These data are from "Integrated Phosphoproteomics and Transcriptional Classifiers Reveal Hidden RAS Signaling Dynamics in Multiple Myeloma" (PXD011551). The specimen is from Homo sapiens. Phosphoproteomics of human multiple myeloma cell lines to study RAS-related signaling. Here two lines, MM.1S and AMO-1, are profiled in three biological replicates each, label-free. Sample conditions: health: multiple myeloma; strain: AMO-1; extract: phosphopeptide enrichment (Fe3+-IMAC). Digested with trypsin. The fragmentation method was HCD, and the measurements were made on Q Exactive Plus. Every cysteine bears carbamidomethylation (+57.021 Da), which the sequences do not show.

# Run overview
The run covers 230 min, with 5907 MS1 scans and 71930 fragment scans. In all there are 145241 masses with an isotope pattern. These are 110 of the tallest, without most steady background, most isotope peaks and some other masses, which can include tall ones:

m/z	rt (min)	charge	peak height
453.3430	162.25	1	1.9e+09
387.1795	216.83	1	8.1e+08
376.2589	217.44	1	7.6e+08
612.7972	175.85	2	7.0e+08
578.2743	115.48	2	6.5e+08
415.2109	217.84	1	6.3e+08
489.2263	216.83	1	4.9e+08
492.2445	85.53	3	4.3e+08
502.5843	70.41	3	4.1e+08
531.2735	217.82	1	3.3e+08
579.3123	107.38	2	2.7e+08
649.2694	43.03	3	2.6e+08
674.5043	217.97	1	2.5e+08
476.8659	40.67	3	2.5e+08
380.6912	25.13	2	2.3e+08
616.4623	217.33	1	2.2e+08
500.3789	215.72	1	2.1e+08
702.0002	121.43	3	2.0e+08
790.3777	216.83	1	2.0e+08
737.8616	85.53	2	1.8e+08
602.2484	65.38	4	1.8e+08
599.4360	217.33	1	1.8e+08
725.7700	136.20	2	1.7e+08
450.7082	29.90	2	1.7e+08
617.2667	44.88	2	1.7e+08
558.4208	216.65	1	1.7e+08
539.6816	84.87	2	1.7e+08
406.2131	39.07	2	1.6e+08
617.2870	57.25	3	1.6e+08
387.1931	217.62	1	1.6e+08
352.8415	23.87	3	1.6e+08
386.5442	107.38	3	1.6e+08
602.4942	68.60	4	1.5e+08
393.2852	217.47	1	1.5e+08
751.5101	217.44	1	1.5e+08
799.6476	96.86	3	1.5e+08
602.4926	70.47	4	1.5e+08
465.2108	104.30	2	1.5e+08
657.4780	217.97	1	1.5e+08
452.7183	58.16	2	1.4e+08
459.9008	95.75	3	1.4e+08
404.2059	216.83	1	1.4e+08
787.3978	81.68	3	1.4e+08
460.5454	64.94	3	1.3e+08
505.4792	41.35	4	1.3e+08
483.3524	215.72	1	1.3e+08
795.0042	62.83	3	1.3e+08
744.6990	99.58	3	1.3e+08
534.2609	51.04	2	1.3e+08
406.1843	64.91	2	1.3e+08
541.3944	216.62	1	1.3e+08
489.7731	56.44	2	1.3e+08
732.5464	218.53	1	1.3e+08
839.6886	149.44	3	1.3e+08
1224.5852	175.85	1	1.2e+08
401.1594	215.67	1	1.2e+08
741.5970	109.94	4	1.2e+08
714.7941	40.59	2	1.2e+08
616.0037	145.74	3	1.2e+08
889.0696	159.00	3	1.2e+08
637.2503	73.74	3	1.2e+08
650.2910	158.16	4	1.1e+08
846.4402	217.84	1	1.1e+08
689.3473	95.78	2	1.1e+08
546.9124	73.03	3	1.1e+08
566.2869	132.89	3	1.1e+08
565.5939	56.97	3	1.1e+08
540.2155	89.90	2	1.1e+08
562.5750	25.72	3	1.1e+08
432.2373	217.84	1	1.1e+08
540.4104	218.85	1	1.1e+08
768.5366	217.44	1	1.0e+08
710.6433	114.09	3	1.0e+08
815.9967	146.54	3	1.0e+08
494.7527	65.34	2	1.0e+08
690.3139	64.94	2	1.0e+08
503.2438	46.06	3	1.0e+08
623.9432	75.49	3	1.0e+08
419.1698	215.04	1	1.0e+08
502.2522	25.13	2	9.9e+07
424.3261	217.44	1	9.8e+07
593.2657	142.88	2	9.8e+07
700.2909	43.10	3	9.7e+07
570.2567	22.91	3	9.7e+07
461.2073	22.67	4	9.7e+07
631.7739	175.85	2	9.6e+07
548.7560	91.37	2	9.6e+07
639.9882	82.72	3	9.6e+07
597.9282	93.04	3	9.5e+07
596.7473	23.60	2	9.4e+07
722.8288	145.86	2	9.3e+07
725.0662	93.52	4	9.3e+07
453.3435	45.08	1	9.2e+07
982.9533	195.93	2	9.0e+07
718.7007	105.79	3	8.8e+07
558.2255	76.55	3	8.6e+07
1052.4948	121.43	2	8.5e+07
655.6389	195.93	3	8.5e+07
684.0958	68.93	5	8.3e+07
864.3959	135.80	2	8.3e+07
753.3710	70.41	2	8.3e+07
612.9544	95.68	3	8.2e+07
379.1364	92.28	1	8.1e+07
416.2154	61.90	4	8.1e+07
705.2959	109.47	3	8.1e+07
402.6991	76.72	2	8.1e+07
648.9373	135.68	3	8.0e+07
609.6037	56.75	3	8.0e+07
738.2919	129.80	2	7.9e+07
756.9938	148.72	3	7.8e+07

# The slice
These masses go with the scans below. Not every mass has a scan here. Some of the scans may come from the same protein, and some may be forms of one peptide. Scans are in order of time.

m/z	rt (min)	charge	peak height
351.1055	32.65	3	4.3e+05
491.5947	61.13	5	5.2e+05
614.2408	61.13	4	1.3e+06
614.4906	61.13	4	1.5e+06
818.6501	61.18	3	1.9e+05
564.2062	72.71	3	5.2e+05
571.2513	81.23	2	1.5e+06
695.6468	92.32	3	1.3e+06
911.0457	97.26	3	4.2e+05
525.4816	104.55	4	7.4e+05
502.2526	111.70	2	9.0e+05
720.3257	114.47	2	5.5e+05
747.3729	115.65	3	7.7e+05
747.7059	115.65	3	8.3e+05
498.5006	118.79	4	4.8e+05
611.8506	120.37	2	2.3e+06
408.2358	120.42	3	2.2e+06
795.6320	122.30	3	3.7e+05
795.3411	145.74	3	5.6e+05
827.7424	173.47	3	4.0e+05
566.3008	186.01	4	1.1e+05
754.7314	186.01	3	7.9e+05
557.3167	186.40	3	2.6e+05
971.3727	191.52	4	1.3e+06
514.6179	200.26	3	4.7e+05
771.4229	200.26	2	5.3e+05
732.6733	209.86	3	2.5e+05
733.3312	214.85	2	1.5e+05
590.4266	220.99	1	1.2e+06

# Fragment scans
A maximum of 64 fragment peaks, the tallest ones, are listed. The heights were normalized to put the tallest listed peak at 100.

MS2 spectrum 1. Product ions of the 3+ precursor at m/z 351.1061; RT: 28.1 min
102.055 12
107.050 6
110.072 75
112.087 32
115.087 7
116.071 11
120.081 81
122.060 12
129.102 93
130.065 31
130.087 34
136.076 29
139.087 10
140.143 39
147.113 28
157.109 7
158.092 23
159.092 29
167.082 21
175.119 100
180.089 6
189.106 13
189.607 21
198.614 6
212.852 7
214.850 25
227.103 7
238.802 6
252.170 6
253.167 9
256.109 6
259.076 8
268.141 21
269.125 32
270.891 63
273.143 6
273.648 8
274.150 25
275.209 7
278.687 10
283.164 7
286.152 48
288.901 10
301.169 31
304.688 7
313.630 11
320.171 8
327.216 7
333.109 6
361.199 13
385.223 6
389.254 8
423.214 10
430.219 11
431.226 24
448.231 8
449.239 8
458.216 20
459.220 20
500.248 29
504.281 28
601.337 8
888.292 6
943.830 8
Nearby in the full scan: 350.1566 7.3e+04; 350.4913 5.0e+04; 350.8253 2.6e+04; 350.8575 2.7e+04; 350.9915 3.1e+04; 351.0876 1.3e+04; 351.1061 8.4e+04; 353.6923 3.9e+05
Best match: none found

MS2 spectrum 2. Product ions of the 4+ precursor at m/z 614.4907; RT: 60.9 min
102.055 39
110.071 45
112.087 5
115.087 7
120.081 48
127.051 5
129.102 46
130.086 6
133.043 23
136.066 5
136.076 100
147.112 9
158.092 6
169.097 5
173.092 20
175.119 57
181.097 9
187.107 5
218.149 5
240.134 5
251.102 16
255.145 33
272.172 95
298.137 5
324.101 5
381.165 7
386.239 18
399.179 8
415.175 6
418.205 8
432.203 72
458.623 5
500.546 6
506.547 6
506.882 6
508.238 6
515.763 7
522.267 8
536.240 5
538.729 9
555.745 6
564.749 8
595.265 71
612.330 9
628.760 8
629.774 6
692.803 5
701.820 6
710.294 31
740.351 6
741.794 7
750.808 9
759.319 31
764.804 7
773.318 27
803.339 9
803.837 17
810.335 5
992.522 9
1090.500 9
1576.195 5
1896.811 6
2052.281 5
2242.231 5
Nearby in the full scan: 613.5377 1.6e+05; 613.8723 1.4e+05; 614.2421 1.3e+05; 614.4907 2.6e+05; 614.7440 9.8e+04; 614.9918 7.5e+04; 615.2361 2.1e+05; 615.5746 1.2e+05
Best match: FNHHCKDHT(ph)VSGDEDYCPR at M+1
Assignment confidence: 55%
Next best: FNHHCKDHTVS(ph)GDEDYCPR at M+1 45%
Matched peaks, assuming the first: 175.12: y1, 272.17: y2, 432.20: y3, 595.27: y4, 298.14: y4^2+, 710.29: y5, 399.18: b3, 536.24: b4, 538.73: b8^2+, 158.09: y1-17, 255.15: y2-17, 415.18: y3-17, 381.17: b3-18, 629.77: b10-98^2+, 741.79: b12-18^2+, 759.32: b13-98^2+, 169.10: int. VS-18, 187.11: int. VS, 324.10: int. YC, 102.06: Imm-E, 110.07: Imm-H, 112.09: Imm-R-17, 120.08: Imm-F, 133.04: Imm-C(cam), 136.08: Imm-Y

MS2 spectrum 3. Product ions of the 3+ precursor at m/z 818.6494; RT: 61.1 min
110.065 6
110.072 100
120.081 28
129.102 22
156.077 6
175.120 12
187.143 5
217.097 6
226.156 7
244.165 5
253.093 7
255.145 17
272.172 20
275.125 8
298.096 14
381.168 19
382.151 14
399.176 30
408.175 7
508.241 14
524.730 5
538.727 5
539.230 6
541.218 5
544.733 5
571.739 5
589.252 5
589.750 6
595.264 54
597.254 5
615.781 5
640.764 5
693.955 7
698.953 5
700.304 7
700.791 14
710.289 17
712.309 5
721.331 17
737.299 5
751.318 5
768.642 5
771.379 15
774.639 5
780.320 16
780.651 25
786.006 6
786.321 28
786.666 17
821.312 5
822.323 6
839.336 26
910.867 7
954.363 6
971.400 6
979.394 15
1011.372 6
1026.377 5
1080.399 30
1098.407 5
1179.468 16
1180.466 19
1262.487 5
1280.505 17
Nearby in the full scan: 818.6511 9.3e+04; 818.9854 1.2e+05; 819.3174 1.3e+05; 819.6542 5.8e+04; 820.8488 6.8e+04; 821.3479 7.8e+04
Best match: FNHHCKDHTVS(ph)GDEDYCPR
Assignment confidence: 98%
Matched peaks: 175.12: y1, 272.17: y2, 595.26: y4, 710.29: y5, 839.34: y6, 954.36: y7, 1011.37: y8, 399.18: b3, 538.73: b8^2+, 589.25: b9^2+, 255.15: y2-17, 1080.40: y9-98, 1179.47: y10-98, 1280.51: y11-98, 640.76: y11-98^2+, 910.87: y15-98^2+, 979.39: y16-98^2+, 381.17: b3-18, 382.15: b3-17, 253.09: int. DH, 275.13: int. HH, 298.10: int. HC, 541.22: int. HCKD, 110.07: Imm-H, 120.08: Imm-F, 539.23: b8^2+ isotope, 589.75: b9^2+ isotope, 1180.47: y10-98 isotope

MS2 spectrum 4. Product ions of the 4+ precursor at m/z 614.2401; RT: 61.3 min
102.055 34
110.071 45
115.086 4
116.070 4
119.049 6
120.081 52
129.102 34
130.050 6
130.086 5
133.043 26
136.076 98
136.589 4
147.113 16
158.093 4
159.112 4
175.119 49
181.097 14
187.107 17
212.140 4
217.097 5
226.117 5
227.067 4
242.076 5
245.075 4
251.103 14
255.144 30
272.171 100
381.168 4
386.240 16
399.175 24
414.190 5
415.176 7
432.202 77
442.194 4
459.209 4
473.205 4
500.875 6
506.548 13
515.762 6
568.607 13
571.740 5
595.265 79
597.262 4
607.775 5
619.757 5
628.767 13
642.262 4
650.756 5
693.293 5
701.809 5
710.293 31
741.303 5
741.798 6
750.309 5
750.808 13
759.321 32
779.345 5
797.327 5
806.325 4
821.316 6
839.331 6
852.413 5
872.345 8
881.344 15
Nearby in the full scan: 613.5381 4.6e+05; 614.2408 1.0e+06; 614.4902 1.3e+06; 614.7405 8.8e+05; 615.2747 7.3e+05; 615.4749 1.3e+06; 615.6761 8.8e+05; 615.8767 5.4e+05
Best match: FNHHCKDHTVS(ph)GDEDYCPR
Assignment confidence: 45%
Next best: FNHHCKDHT(ph)VSGDEDYCPR 45%
Matched peaks, assuming the first: 175.12: y1, 272.17: y2, 136.59: y2^2+, 432.20: y3, 595.27: y4, 710.29: y5, 839.33: y6, 399.18: b3, 158.09: y1-17, 255.14: y2-17, 414.19: y3-18, 415.18: y3-17, 821.32: y6-18, 381.17: b3-18, 701.81: b12-98^2+, 759.32: b13-98^2+, 227.07: int. DE-18, 245.08: int. DE, 102.06: Imm-E, 110.07: Imm-H, 120.08: Imm-F, 133.04: Imm-C(cam), 136.08: Imm-Y

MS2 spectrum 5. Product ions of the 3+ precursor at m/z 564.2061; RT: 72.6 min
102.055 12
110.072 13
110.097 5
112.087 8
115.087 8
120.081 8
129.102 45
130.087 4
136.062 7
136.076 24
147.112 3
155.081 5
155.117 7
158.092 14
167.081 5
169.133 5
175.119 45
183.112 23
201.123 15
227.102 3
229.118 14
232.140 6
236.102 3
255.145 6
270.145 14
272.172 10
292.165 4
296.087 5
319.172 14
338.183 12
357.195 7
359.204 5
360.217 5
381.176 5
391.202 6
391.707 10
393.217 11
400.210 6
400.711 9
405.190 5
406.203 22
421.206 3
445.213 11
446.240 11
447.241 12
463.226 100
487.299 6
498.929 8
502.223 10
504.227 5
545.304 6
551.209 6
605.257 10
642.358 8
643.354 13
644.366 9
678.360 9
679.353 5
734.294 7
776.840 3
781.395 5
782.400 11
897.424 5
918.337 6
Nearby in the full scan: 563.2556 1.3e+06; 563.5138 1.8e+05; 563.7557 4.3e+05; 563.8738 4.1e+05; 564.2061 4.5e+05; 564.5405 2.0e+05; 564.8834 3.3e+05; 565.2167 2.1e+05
Best match: KYES(ph)DEDS(ph)LGSSGR at M+1
Assignment confidence: 99%
Matched peaks: 175.12: y1, 232.14: y2, 319.17: y3, 406.20: y4, 463.23: y5, 292.17: b2, 421.21: b3, 158.09: y1-17, 445.21: y5-18, 605.26: b5-98, 734.29: b6-98, 393.22: a3, 102.06: Imm-E, 112.09: Imm-R-17, 136.08: Imm-Y

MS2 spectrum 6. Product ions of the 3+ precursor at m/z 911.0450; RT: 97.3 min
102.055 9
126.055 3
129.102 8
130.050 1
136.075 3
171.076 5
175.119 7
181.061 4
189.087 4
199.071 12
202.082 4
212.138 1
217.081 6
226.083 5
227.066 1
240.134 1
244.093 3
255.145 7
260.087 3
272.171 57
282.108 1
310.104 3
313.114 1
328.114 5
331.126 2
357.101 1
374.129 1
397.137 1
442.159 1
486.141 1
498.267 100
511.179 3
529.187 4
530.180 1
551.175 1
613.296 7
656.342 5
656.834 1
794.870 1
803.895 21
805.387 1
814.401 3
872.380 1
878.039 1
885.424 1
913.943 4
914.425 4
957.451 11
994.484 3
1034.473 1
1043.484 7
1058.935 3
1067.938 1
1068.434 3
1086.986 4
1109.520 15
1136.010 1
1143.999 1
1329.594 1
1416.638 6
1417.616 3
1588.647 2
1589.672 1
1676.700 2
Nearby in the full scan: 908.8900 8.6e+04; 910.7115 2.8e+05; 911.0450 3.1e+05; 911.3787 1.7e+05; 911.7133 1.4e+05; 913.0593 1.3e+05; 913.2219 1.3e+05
Best match: ESENSGDSGYPS(ph)EKRGELDDPEPR at M+1
Assignment confidence: 99%
Matched peaks: 175.12: y1, 272.17: y2, 498.27: y4, 613.30: y5, 656.34: y11^2+, 217.08: b2, 255.15: y2-17, 803.90: y14-98^2+, 885.42: y15-98^2+, 913.94: y16-98^2+, 957.45: y17-98^2+, 1043.48: y19-98^2+, 1086.99: y20-98^2+, 199.07: b2-18, 328.11: b3-18, 442.16: b4-18, 529.19: b5-18, 1067.94: b20-98^2+, 102.06: a1, 189.09: a2, 202.08: int. NS, 226.08: int. EN-18, 244.09: int. EN, 260.09: int. SGD, 313.11: int. SEN-18, 331.13: int. SEN, 374.13: int. NSGD, 136.08: Imm-Y, 1068.43: b20-98^2+ isotope

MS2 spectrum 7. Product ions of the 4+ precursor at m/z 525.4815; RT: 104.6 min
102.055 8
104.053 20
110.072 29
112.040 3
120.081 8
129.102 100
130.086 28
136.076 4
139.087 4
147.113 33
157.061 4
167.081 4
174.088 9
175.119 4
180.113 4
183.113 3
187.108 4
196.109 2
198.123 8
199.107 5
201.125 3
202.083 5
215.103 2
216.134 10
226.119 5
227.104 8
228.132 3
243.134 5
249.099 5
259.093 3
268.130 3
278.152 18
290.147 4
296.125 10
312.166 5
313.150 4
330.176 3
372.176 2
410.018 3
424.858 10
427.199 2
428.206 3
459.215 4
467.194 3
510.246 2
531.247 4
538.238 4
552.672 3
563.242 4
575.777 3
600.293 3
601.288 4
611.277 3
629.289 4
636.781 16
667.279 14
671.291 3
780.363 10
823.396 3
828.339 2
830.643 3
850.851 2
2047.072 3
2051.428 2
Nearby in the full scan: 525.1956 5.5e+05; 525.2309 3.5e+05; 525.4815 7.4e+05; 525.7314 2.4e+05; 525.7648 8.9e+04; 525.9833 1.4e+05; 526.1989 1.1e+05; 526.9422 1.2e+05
Best match: NSKNSKS(ph)PEEHLEEMMK at M+1
Assignment confidence: 98%
Matched peaks: 147.11: y1, 278.15: y2, 538.24: y4, 667.28: y5, 780.36: y6, 459.22: y7^2+, 636.78: y10^2+, 424.86: y10^3+, 202.08: b2, 330.18: b3, 531.25: b5, 129.10: y1-18, 130.09: y1-17, 671.29: y11-98^2+, 312.17: b3-18, 313.15: b3-17, 427.20: b4-17, 174.09: a2, 198.12: int. SK-18, 199.11: int. PE-28, 216.13: int. SK, 227.10: int. PE, 243.13: int. LE, 259.09: int. EE, 372.18: int. LEE, 102.06: Imm-E, 104.05: Imm-M, 110.07: Imm-H

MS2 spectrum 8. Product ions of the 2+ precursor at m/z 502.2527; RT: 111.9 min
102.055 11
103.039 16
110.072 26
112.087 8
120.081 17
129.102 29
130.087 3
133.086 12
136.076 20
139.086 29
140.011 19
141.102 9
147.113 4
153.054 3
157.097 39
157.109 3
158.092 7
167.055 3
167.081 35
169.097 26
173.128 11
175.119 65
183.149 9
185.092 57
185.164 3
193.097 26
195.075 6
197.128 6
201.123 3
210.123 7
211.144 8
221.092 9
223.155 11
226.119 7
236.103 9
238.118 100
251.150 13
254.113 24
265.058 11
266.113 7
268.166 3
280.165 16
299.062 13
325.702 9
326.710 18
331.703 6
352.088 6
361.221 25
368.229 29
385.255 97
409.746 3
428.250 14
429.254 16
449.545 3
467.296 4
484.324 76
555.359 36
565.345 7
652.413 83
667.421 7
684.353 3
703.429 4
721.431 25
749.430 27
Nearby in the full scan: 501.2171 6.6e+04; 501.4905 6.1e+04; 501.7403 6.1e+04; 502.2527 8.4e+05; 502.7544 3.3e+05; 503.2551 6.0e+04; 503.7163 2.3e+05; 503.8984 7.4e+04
Best match: SPS(ph)PAVPLR
Assignment confidence: 98%
Matched peaks: 175.12: y1, 385.26: y3, 484.32: y4, 555.36: y5, 652.41: y6, 326.71: y6^2+, 185.09: b2, 352.09: b3, 157.11: y1-18, 158.09: y1-17, 368.23: y3-17, 467.30: y4-17, 721.43: y7-98, 361.22: y7-98^2+, 409.75: y8-98^2+, 167.08: b2-18, 254.11: b3-98, 157.10: a2, 141.10: int. PA-28, 169.10: int. PA, 183.15: int. PL-28, 197.13: int. VP, 211.14: int. PL, 265.06: int. PS(ph), 268.17: int. PAV, 112.09: Imm-R-17

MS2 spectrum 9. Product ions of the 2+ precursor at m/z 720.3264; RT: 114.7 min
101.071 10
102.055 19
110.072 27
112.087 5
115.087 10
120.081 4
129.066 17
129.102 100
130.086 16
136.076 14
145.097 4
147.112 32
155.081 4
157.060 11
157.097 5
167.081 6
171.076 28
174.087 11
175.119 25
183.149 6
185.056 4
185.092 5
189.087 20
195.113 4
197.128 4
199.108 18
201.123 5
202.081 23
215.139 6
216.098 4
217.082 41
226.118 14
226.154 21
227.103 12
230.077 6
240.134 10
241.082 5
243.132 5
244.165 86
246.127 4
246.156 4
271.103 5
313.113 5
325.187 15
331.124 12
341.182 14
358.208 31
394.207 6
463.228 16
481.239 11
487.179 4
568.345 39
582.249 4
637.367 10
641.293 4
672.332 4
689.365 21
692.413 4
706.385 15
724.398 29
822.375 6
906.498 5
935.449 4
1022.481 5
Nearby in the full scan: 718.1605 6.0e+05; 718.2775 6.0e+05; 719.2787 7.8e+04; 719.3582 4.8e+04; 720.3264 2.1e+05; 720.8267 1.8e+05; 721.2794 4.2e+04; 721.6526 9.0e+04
Best match: TDNSSLSS(ph)PLNPK
Assignment confidence: 90%
Next best: TDNSSLS(ph)SPLNPK 5%
Matched peaks, assuming the first: 147.11: y1, 244.17: y2, 358.21: y3, 568.35: y5, 822.38: y7, 1022.48: y9, 217.08: b2, 331.12: b3, 129.10: y1-18, 130.09: y1-17, 226.15: y2-18, 341.18: y3-17, 637.37: y6-98, 724.40: y7-98, 313.11: b3-18, 487.18: b5-18, 189.09: a2, 325.19: int. PLN

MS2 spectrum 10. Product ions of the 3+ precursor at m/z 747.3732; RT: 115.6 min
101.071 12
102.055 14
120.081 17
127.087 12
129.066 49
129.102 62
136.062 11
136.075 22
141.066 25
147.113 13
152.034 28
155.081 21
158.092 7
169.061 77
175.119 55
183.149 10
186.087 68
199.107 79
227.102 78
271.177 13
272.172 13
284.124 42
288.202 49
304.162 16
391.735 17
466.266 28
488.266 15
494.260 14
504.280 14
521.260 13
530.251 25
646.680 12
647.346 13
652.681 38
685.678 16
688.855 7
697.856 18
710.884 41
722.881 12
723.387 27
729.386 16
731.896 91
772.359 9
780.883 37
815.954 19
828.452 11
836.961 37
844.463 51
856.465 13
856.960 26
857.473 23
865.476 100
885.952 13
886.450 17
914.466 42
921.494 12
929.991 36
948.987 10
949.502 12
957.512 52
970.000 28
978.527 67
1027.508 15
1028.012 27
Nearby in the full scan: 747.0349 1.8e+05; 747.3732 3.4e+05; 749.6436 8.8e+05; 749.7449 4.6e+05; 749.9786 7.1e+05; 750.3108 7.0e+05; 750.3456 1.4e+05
Best match: GQPEGPLPSSSPRS(ph)PSGLRPR at M+1
Assignment confidence: 60%
Next best: GQPEGPLPSSS(ph)PRSPSGLRPR at M+1 15%; GQPEGPLPSS(ph)SPRSPSGLRPR at M+1 10%
Matched peaks, assuming the first: 175.12: y1, 272.17: y2, 391.74: y7^2+, 780.88: y14^2+, 885.95: y16^2+, 914.47: y17^2+, 1027.51: y19^2+, 186.09: b2, 731.90: y14-98^2+, 836.96: y16-98^2+, 865.48: y17-98^2+, 929.99: y18-98^2+, 978.53: y19-98^2+, 169.06: b2-17, 158.09: a2, 284.12: int. PEG, 494.26: int. PEGPL, 101.07: Imm-Q, 102.06: Imm-E, 886.45: y16^2+ isotope, 1028.01: y19^2+ isotope

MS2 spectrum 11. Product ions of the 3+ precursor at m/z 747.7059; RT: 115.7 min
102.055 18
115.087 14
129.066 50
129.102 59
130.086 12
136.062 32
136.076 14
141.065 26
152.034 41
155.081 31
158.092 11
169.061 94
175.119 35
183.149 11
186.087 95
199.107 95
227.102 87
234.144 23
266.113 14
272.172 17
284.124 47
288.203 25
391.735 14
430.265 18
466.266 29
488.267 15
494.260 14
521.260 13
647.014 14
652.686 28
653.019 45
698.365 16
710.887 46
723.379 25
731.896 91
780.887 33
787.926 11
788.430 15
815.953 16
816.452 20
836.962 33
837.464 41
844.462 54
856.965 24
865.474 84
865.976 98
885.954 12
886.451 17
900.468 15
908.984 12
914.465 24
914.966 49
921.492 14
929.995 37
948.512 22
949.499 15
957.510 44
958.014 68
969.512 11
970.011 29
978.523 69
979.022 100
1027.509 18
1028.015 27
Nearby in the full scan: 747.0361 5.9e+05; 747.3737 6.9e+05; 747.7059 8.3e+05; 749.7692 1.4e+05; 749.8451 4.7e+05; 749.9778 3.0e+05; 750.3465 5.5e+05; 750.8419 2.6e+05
Best match: GQPEGPLPSSSPRS(ph)PSGLRPR at M+2
Assignment confidence: 55%
Next best: GQPEGPLPSSS(ph)PRSPSGLRPR at M+2 15%; GQPEGPLPSS(ph)SPRSPSGLRPR at M+2 10%; GQPEGPLPS(ph)SSPRSPSGLRPR at M+2 5%
Matched peaks, assuming the first: 175.12: y1, 272.17: y2, 391.74: y7^2+, 780.89: y14^2+, 885.95: y16^2+, 914.47: y17^2+, 1027.51: y19^2+, 186.09: b2, 731.90: y14-98^2+, 836.96: y16-98^2+, 865.47: y17-98^2+, 930.00: y18-98^2+, 978.52: y19-98^2+, 169.06: b2-17, 266.11: b3-17, 158.09: a2, 284.12: int. PEG, 494.26: int. PEGPL, 102.06: Imm-E, 837.46: y16-98^2+ isotope, 865.98: y17-98^2+ isotope, 886.45: y16^2+ isotope, 914.97: y17^2+ isotope, 979.02: y19-98^2+ isotope, 1028.02: y19^2+ isotope

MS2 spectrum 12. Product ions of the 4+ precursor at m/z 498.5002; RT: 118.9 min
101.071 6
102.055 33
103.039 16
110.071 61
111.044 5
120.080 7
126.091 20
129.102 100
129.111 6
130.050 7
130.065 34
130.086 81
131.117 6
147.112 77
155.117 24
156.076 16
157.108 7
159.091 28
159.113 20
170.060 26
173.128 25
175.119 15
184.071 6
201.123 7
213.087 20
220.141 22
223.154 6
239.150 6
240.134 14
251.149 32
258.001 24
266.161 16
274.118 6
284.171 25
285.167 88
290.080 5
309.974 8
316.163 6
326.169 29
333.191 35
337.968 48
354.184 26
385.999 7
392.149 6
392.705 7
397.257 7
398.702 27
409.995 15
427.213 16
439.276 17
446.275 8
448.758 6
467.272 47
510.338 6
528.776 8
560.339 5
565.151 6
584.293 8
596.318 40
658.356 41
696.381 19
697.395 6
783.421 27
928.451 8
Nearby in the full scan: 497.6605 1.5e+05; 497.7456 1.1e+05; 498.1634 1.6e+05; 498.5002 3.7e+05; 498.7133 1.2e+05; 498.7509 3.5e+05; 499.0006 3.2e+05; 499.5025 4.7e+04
Best match: RQS(ph)LELQKCEEILHK
Assignment confidence: 99%
Matched peaks: 147.11: y1, 284.17: y2, 397.26: y3, 510.34: y4, 928.45: y7, 528.78: y8^2+, 285.17: b2, 129.10: y1-18, 130.09: y1-17, 266.16: y2-18, 584.29: y9-17^2+, 354.18: b3-98, 467.27: b4-98, 596.32: b5-98, 129.11: a1, 101.07: Imm-Q, 102.06: Imm-E, 110.07: Imm-H

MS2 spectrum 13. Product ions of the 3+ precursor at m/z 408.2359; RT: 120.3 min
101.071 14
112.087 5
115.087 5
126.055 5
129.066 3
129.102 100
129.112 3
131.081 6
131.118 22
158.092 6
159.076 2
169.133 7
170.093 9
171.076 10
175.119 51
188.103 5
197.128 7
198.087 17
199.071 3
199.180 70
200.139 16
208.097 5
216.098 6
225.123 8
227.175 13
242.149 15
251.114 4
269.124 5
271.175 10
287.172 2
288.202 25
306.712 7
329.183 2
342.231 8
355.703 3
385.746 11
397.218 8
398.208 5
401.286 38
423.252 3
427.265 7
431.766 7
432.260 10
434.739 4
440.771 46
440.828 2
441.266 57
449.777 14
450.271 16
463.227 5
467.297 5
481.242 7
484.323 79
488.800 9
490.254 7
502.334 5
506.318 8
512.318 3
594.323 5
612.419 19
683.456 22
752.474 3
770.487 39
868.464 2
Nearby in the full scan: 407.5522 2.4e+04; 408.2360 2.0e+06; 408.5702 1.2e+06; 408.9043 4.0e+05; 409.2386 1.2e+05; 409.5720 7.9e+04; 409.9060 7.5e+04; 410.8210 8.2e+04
Best match: LLQSAKT(ph)ILR
Assignment confidence: 99%
Matched peaks: 175.12: y1, 288.20: y2, 401.29: y3, 355.70: y5^2+, 868.46: y7, 434.74: y7^2+, 227.18: b2, 158.09: y1-17, 271.18: y2-17, 484.32: y4-98, 612.42: y5-98, 306.71: y5-98^2+, 683.46: y6-98, 342.23: y6-98^2+, 770.49: y7-98, 385.75: y7-98^2+, 449.78: y8-98^2+, 490.25: y8-17^2+, 506.32: y9-98^2+, 199.18: a2, 131.08: int. SA-28, 159.08: int. SA, 188.10: int. QS-28, 198.09: int. QS-18, 200.14: int. AK, 216.10: int. QS, 242.15: int. LQ, 287.17: int. SAK, 329.18: int. LQS, 101.07: Imm-Q, 112.09: Imm-R-17, 129.11: Imm-R

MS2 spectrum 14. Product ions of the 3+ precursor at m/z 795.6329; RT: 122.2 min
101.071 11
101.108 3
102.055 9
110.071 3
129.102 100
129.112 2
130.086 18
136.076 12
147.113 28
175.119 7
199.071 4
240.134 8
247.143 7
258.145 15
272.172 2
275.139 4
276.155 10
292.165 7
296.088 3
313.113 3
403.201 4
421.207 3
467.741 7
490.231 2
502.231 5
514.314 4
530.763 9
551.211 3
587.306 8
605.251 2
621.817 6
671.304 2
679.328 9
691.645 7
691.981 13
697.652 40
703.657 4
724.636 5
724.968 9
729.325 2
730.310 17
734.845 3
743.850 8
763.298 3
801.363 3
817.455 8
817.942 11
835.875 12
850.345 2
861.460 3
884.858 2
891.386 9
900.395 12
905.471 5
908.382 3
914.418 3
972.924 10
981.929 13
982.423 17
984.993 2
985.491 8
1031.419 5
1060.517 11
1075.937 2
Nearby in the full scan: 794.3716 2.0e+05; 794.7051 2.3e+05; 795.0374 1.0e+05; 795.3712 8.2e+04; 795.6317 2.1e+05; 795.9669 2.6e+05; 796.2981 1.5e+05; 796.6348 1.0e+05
Best match: KYES(ph)DEDS(ph)LGS(ph)SGRVCVEK
Assignment confidence: 90%
Next best: KYES(ph)DEDS(ph)LGSS(ph)GRVCVEK 5%
Matched peaks, assuming the first: 147.11: y1, 276.16: y2, 467.74: y8^2+, 292.17: b2, 421.21: b3, 129.10: y1-18, 130.09: y1-17, 258.15: y2-18, 1060.52: y10-98, 530.76: y10-98^2+, 587.31: y11-98^2+, 850.35: y15-98^2+, 275.14: b2-17, 403.20: b3-18, 490.23: b4-98, 605.25: b5-98, 101.11: a1, 102.06: Imm-E, 129.11: Imm-R, 136.08: Imm-Y

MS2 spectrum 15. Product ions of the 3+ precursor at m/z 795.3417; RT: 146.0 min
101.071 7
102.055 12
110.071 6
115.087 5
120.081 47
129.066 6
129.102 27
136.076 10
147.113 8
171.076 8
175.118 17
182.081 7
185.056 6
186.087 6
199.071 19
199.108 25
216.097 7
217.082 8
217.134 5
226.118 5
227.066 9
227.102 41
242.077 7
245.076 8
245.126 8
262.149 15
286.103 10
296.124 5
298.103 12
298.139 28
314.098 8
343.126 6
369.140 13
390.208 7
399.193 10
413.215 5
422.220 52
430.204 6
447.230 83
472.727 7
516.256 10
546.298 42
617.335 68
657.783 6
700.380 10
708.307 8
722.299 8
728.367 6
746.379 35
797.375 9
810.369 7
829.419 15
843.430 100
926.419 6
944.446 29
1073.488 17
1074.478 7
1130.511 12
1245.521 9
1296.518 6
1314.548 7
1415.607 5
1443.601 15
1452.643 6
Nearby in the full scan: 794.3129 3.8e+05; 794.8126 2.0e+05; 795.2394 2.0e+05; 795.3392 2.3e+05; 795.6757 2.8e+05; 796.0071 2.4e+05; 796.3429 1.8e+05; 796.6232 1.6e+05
Best match: FPDRLAEDEGDS(ph)EPEAVGQSR
Assignment confidence: 99%
Matched peaks: 175.12: y1, 262.15: y2, 390.21: y3, 447.23: y4, 546.30: y5, 617.34: y6, 746.38: y7, 843.43: y8, 422.22: y8^2+, 245.13: b2, 516.26: b4, 700.38: b6, 829.42: b7, 944.45: b8, 472.73: b8^2+, 1073.49: b9, 1130.51: b10, 430.20: y4-17, 728.37: y7-18, 413.22: y8-18^2+, 1314.55: b12-98, 657.78: b12-98^2+, 1443.60: b13-98, 722.30: b13-98^2+, 217.13: a2, 186.09: int. GQ, 199.11: int. EP-28, 216.10: int. QS, 217.08: int. ED-28, 227.07: int. ED-18, 227.10: int. EP, 245.08: int. ED, 298.14: int. PEA, 101.07: Imm-Q, 102.06: Imm-E, 120.08: Imm-F

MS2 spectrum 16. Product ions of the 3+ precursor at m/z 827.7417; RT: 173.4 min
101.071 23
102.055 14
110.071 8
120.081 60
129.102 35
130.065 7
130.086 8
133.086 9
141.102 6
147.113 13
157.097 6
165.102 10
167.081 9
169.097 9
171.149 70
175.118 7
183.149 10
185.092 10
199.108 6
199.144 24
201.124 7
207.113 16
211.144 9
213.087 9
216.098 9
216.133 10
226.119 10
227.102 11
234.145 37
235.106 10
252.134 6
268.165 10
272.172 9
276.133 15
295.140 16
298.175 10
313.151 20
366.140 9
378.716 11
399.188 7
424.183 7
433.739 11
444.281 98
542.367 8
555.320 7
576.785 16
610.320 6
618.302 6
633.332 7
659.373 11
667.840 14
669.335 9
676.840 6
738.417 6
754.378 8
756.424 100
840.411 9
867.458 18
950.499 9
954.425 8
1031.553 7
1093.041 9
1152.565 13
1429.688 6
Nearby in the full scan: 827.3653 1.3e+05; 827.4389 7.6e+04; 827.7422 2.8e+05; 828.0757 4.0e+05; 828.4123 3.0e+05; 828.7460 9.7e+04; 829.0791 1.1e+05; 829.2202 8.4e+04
Best match: VVS(ph)SEGGRPSVDLSFQPSQPLSK
Assignment confidence: 75%
Next best: VVSS(ph)EGGRPSVDLSFQPSQPLSK 20%
Matched peaks, assuming the first: 147.11: y1, 234.15: y2, 444.28: y4, 659.37: y6, 756.42: y7, 378.72: y7^2+, 1031.55: y9, 950.50: y18^2+, 199.14: b2, 366.14: b3, 129.10: y1-18, 130.09: y1-17, 216.13: y2-18, 738.42: y7-18, 867.46: y8-17, 433.74: y8-18^2+, 1093.04: y21-98^2+, 268.17: b3-98, 754.38: b8-98, 1152.57: b12-98, 576.79: b12-98^2+, 633.33: b13-98^2+, 676.84: b14-98^2+, 171.15: a2, 157.10: int. PS-28, 167.08: int. PS-18, 183.15: int. PL-28, 185.09: int. PS, 201.12: int. LS, 207.11: int. SF-28, 211.14: int. PL, 216.10: int. SQ, 226.12: int. QP, 235.11: int. SF, 276.13: int. FQ, 295.14: int. QPS-18, 298.18: int. PLS, 313.15: int. QPS, 399.19: int. PSVD, 610.32: int. PSQPLS, 101.07: Imm-Q, 102.06: Imm-E, 120.08: Imm-F

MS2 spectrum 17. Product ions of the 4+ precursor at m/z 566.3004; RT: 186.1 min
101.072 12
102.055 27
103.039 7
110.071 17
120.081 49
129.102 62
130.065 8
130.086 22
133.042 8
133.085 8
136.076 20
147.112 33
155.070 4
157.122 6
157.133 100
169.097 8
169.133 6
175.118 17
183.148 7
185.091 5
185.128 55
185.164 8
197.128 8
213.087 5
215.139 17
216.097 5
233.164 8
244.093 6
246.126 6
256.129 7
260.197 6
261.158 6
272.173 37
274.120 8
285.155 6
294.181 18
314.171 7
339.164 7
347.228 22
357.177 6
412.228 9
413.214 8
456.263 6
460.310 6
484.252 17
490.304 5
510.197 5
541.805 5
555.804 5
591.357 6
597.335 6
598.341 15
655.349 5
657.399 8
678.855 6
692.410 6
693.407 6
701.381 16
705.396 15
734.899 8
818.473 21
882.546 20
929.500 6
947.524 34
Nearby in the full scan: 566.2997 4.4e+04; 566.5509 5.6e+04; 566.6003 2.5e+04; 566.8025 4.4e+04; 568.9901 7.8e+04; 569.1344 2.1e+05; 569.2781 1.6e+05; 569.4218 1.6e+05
Best match: VGQQAIVLCIS(ph)PSKPNPVFK
Assignment confidence: 85%
Next best: VGQQAIVLCISPS(ph)KPNPVFK 15%
Matched peaks, assuming the first: 147.11: y1, 294.18: y2, 197.13: y3^2+, 490.30: y4, 285.16: b3, 413.21: b4, 484.25: b5, 597.34: b6, 130.09: y1-17, 598.34: y11-98^2+, 734.90: y13-98^2+, 129.10: a2, 541.81: p-98^4+, 101.07: Imm-Q, 120.08: Imm-F, 133.04: Imm-C(cam)
Likely co-fragmented peptide: ALELNMLSLK (2+, m/z 566.33): 185.13: b2, 260.20: y2, 314.17: b3, 347.23: y3, 460.31: y4, 591.36: y5, 705.40: y6, 818.47: y7, 947.52: y8

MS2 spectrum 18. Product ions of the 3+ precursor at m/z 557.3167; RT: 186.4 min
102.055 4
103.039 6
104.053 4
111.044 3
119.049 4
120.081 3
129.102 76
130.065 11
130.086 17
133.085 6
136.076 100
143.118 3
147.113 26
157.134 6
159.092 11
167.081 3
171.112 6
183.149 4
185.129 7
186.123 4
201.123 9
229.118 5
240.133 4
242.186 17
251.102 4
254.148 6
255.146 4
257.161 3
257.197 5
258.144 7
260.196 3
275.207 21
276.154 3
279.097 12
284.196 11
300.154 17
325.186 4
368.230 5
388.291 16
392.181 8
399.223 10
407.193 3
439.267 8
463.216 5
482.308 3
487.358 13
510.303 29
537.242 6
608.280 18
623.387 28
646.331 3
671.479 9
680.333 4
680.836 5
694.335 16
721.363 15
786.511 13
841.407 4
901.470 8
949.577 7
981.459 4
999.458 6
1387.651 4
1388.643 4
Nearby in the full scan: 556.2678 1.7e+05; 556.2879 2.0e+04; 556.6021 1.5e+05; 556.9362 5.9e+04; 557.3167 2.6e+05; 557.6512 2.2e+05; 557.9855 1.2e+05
Best match: KGS(ph)LAALYDLAVLKK
Assignment confidence: 99%
Matched peaks: 147.11: y1, 275.21: y2, 388.29: y3, 487.36: y4, 671.48: y6, 786.51: y7, 949.58: y8, 186.12: b2, 537.24: b5, 608.28: b6, 721.36: b7, 999.46: b9, 129.10: y1-18, 130.09: y1-17, 257.20: y2-18, 255.15: b3-98, 368.23: b4-98, 439.27: b5-98, 510.30: b6-98, 623.39: b7-98, 901.47: b9-98, 143.12: int. AV-28, 157.13: int. LA-28, 171.11: int. AV, 185.13: int. LA, 201.12: int. DL-28, 229.12: int. DL, 242.19: int. LK, 251.10: int. YD-28, 279.10: int. YD, 284.20: int. LAV, 300.15: int. DLA, 392.18: int. LYD, 399.22: int. DLAV, 463.22: int. ALYD, 136.08: Imm-Y

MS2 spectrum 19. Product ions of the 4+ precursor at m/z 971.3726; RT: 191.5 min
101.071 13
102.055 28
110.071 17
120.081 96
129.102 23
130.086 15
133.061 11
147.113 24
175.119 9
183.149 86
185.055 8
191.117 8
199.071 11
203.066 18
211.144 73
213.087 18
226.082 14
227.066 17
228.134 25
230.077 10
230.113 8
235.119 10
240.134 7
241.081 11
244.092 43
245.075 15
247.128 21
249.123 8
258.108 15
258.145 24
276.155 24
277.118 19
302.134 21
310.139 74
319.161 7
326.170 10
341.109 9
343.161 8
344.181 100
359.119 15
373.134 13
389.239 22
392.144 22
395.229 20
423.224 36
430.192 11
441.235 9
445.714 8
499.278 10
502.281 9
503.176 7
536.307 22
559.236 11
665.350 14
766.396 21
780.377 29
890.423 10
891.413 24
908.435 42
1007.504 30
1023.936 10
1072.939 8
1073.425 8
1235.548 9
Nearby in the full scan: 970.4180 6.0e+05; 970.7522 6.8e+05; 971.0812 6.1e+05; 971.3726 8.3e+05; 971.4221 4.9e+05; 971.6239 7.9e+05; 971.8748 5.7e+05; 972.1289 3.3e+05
Best match: SDVQEES(ph)EGS(ph)DTDDNKDSAAFEDNEVQDEFLEK at M+1
Assignment confidence: 25%
Next best: SDVQEES(ph)EGSDTDDNKDS(ph)AAFEDNEVQDEFLEK at M+1 20%; SDVQEESEGS(ph)DTDDNKDS(ph)AAFEDNEVQDEFLEK at M+1 15%; SDVQEES(ph)EGSDT(ph)DDNKDSAAFEDNEVQDEFLEK at M+1 15%
Matched peaks, assuming the first: 147.11: y1, 276.16: y2, 389.24: y3, 536.31: y4, 665.35: y5, 780.38: y6, 908.44: y7, 1007.50: y8, 203.07: b2, 302.13: b3, 430.19: b4, 559.24: b5, 129.10: y1-18, 130.09: y1-17, 258.15: y2-18, 890.42: y7-18, 891.41: y7-17, 445.71: y7-18^2+, 185.06: b2-18, 230.11: int. SAA, 341.11: int. EDN-18, 343.16: int. DVQ, 359.12: int. EDN, 373.13: int. QDE, 392.14: int. FED, 101.07: Imm-Q, 102.06: Imm-E, 120.08: Imm-F

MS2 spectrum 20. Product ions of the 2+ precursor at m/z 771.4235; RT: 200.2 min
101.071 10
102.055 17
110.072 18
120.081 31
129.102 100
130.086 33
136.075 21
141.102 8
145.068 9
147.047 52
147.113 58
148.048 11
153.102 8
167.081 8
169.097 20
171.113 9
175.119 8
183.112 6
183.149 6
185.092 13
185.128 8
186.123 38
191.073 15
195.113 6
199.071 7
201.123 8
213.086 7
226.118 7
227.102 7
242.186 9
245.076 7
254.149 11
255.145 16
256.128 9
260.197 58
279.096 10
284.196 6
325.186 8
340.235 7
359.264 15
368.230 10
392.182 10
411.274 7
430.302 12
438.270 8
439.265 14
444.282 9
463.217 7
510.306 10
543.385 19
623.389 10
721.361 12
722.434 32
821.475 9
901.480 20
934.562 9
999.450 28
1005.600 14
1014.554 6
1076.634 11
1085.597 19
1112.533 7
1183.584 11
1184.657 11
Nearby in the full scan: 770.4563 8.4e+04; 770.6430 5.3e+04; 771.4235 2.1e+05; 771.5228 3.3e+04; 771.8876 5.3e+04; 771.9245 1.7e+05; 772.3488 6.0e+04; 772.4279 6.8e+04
Compared with scan 18, the neutral mass is about 128.10 Da lighter. Recurring here: scan 18's b2, b7, b9 and y1. Shifted by that mass: scan 18's y3 to 260.20 (y2 here), y4 to 359.26 (y3 here), y6 to 543.39 (y5 here), y8 to 821.48 (y7 here).
Best match: KGS(ph)LAALYDLAVLK
Assignment confidence: 99%
Matched peaks: 147.11: y1, 260.20: y2, 359.26: y3, 430.30: y4, 543.39: y5, 821.48: y7, 934.56: y8, 1005.60: y9, 1076.63: y10, 186.12: b2, 721.36: b7, 999.45: b9, 1112.53: b10, 1183.58: b11, 129.10: y1-18, 130.09: y1-17, 242.19: y2-18, 169.10: b2-17, 255.15: b3-98, 368.23: b4-98, 439.27: b5-98, 510.31: b6-98, 623.39: b7-98, 901.48: b9-98, 1014.55: b10-98, 1085.60: b11-98, 1184.66: b12-98, 722.43: p-98^2+, 171.11: int. AV, 185.13: int. LA, 279.10: int. YD, 284.20: int. LAV, 392.18: int. LYD, 463.22: int. ALYD, 136.08: Imm-Y

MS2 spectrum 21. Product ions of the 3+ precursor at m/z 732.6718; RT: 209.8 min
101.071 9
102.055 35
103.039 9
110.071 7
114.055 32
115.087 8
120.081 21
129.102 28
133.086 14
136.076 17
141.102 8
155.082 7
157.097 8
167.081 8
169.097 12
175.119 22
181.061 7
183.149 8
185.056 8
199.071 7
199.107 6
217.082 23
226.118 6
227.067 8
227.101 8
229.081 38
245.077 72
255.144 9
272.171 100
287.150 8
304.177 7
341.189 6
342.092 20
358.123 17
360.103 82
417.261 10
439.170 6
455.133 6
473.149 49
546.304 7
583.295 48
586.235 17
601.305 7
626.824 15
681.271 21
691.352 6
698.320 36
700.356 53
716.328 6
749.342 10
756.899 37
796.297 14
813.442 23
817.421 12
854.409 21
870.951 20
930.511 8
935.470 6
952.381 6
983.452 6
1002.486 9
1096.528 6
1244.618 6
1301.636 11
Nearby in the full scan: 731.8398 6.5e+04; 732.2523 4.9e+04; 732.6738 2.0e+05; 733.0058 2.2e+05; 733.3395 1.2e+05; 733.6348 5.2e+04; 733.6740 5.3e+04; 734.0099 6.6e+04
Best match: (ac)-ADEDLIFRLEGVDGGQS(ph)PR
Assignment confidence: 99%
Matched peaks: 175.12: y1, 272.17: y2, 439.17: y3, 681.27: y6, 796.30: y7, 952.38: y9, 749.34: y13^2+, 114.06: b1, 229.08: b2, 358.12: b3, 473.15: b4, 586.24: b5, 1002.49: b8, 1244.62: b10, 1301.64: b11, 255.14: y2-17, 341.19: y3-98, 583.30: y6-98, 698.32: y7-98, 854.41: y9-98, 983.45: y10-98, 1096.53: y11-98, 626.82: y12-98^2+, 700.36: y13-98^2+, 756.90: y14-98^2+, 813.44: y15-98^2+, 870.95: y16-98^2+, 935.47: y17-98^2+, 129.10: int. GV-28, 157.10: int. GV, 217.08: int. DE-28, 227.07: int. DE-18, 245.08: int. DE, 304.18: int. FR, 342.09: int. DED-18, 360.10: int. DED, 417.26: int. IFR, 546.30: int. FRLE, 101.07: Imm-Q, 102.06: Imm-E, 120.08: Imm-F

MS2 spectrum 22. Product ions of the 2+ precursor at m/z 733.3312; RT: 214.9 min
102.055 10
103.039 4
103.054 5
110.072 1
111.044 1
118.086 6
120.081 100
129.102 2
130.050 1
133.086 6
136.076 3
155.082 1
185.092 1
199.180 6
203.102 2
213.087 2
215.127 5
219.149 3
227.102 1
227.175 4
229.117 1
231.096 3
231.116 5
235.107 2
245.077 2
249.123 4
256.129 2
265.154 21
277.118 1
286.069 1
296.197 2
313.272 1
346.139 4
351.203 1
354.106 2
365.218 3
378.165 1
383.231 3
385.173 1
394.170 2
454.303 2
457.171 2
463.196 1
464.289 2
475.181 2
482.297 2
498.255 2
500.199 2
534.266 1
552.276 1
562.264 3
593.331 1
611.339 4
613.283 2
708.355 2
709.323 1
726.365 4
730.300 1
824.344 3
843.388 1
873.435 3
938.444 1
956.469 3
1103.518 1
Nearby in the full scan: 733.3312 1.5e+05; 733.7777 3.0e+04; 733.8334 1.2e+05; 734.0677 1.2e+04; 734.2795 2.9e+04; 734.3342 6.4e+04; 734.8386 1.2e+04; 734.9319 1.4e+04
Best match: LIS(ph)SVEDFTEFV
Assignment confidence: 90%
Next best: LISS(ph)VEDFTEFV 10%
Matched peaks, assuming the first: 118.09: y1, 265.15: y2, 227.18: b2, 394.17: b3, 709.32: b6, 824.34: b7, 296.20: b3-98, 383.23: b4-98, 463.20: b4-18, 482.30: b5-98, 562.26: b5-18, 611.34: b6-98, 726.37: b7-98, 873.44: b8-98, 1103.52: b10-98, 199.18: a2, 203.10: int. TE-28, 213.09: int. TE-18, 229.12: int. VE, 231.10: int. TE, 245.08: int. ED, 249.12: int. FT, 277.12: int. EF, 354.11: int. S(ph)SV, 378.17: int. FTE, 102.06: Imm-E, 120.08: Imm-F

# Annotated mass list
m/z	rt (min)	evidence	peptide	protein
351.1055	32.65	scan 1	no label	-
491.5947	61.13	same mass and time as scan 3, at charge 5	FNHHCKDHTVS(ph)GDEDYCPR	BAZ1B
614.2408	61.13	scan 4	FNHHCKDHTVS(ph)GDEDYCPR (site uncertain)	BAZ1B
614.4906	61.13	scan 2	FNHHCKDHT(ph)VSGDEDYCPR at M+1 (site uncertain)	BAZ1B
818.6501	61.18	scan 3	FNHHCKDHTVS(ph)GDEDYCPR	BAZ1B
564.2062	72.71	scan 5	KYES(ph)DEDS(ph)LGSSGR at M+1	EEF2K
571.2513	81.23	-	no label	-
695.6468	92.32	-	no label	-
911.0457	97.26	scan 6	ESENSGDSGYPS(ph)EKRGELDDPEPR at M+1	EEF2K
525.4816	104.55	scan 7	NSKNSKS(ph)PEEHLEEMMK at M+1	BAZ1B
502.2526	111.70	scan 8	SPS(ph)PAVPLR	NFRKB
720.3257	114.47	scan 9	TDNSSLSS(ph)PLNPK (site uncertain)	BAZ1B
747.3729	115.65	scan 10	GQPEGPLPSSSPRS(ph)PSGLRPR at M+1 (site uncertain)	TSC2
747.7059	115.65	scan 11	GQPEGPLPSSSPRS(ph)PSGLRPR at M+2 (site uncertain)	TSC2
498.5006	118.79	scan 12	RQS(ph)LELQKCEEILHK	BAZ1B
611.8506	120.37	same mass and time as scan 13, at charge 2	LLQSAKT(ph)ILR	EEF2K
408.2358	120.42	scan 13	LLQSAKT(ph)ILR	EEF2K
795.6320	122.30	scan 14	KYES(ph)DEDS(ph)LGS(ph)SGRVCVEK (site uncertain)	EEF2K
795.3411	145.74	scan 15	FPDRLAEDEGDS(ph)EPEAVGQSR	BAZ1B
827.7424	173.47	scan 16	VVS(ph)SEGGRPSVDLSFQPSQPLSK (site uncertain)	TSC2
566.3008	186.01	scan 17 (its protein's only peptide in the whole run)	VGQQAIVLCIS(ph)PSKPNPVFK (site uncertain)	NRF1 (rests on one peptide)
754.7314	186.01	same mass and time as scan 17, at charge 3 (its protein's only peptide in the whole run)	VGQQAIVLCIS(ph)PSKPNPVFK (site uncertain)	NRF1 (rests on one peptide)
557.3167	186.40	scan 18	KGS(ph)LAALYDLAVLKK	NFRKB
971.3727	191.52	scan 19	SDVQEES(ph)EGS(ph)DTDDNKDSAAFEDNEVQDEFLEK at M+1 (only a guess)	BAZ1B, if the peptide is right
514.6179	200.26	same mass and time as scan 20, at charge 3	KGS(ph)LAALYDLAVLK	NFRKB
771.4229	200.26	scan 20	KGS(ph)LAALYDLAVLK	NFRKB
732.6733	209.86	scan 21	(ac)-ADEDLIFRLEGVDGGQS(ph)PR	EEF2K
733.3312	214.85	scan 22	LIS(ph)SVEDFTEFV (site uncertain)	TSC2
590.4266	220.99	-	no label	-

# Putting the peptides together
- Scans 2, 3, 4, 7, 9, 12 and 15: 5 peptides of Tyrosine-protein kinase BAZ1B (BAZ1B, Q9UIG0). These scans cover residues 323-335, 355-371, 937-955, 1340-1354 and 1457-1477 of its 1483 residues. Scan 19 may belong here too.
- Scans 5, 6, 13, 14 and 21: 5 peptides of Eukaryotic elongation factor 2 kinase (EEF2K, O00418). These scans cover residues 2-20, 342-351, 434-457 and 467-485 of its 725 residues.
- Scans 8, 18 and 20: 3 peptides of Nuclear factor related to kappa-B-binding protein (NFRKB, Q6P4R8). These scans cover residues 226-234 and 296-310 of its 1299 residues.
- Scans 10, 11, 16 and 22: 3 peptides of Tuberin (TSC2, P49815). These scans cover residues 1362-1384, 1439-1459 and 1796-1807 of its 1807 residues.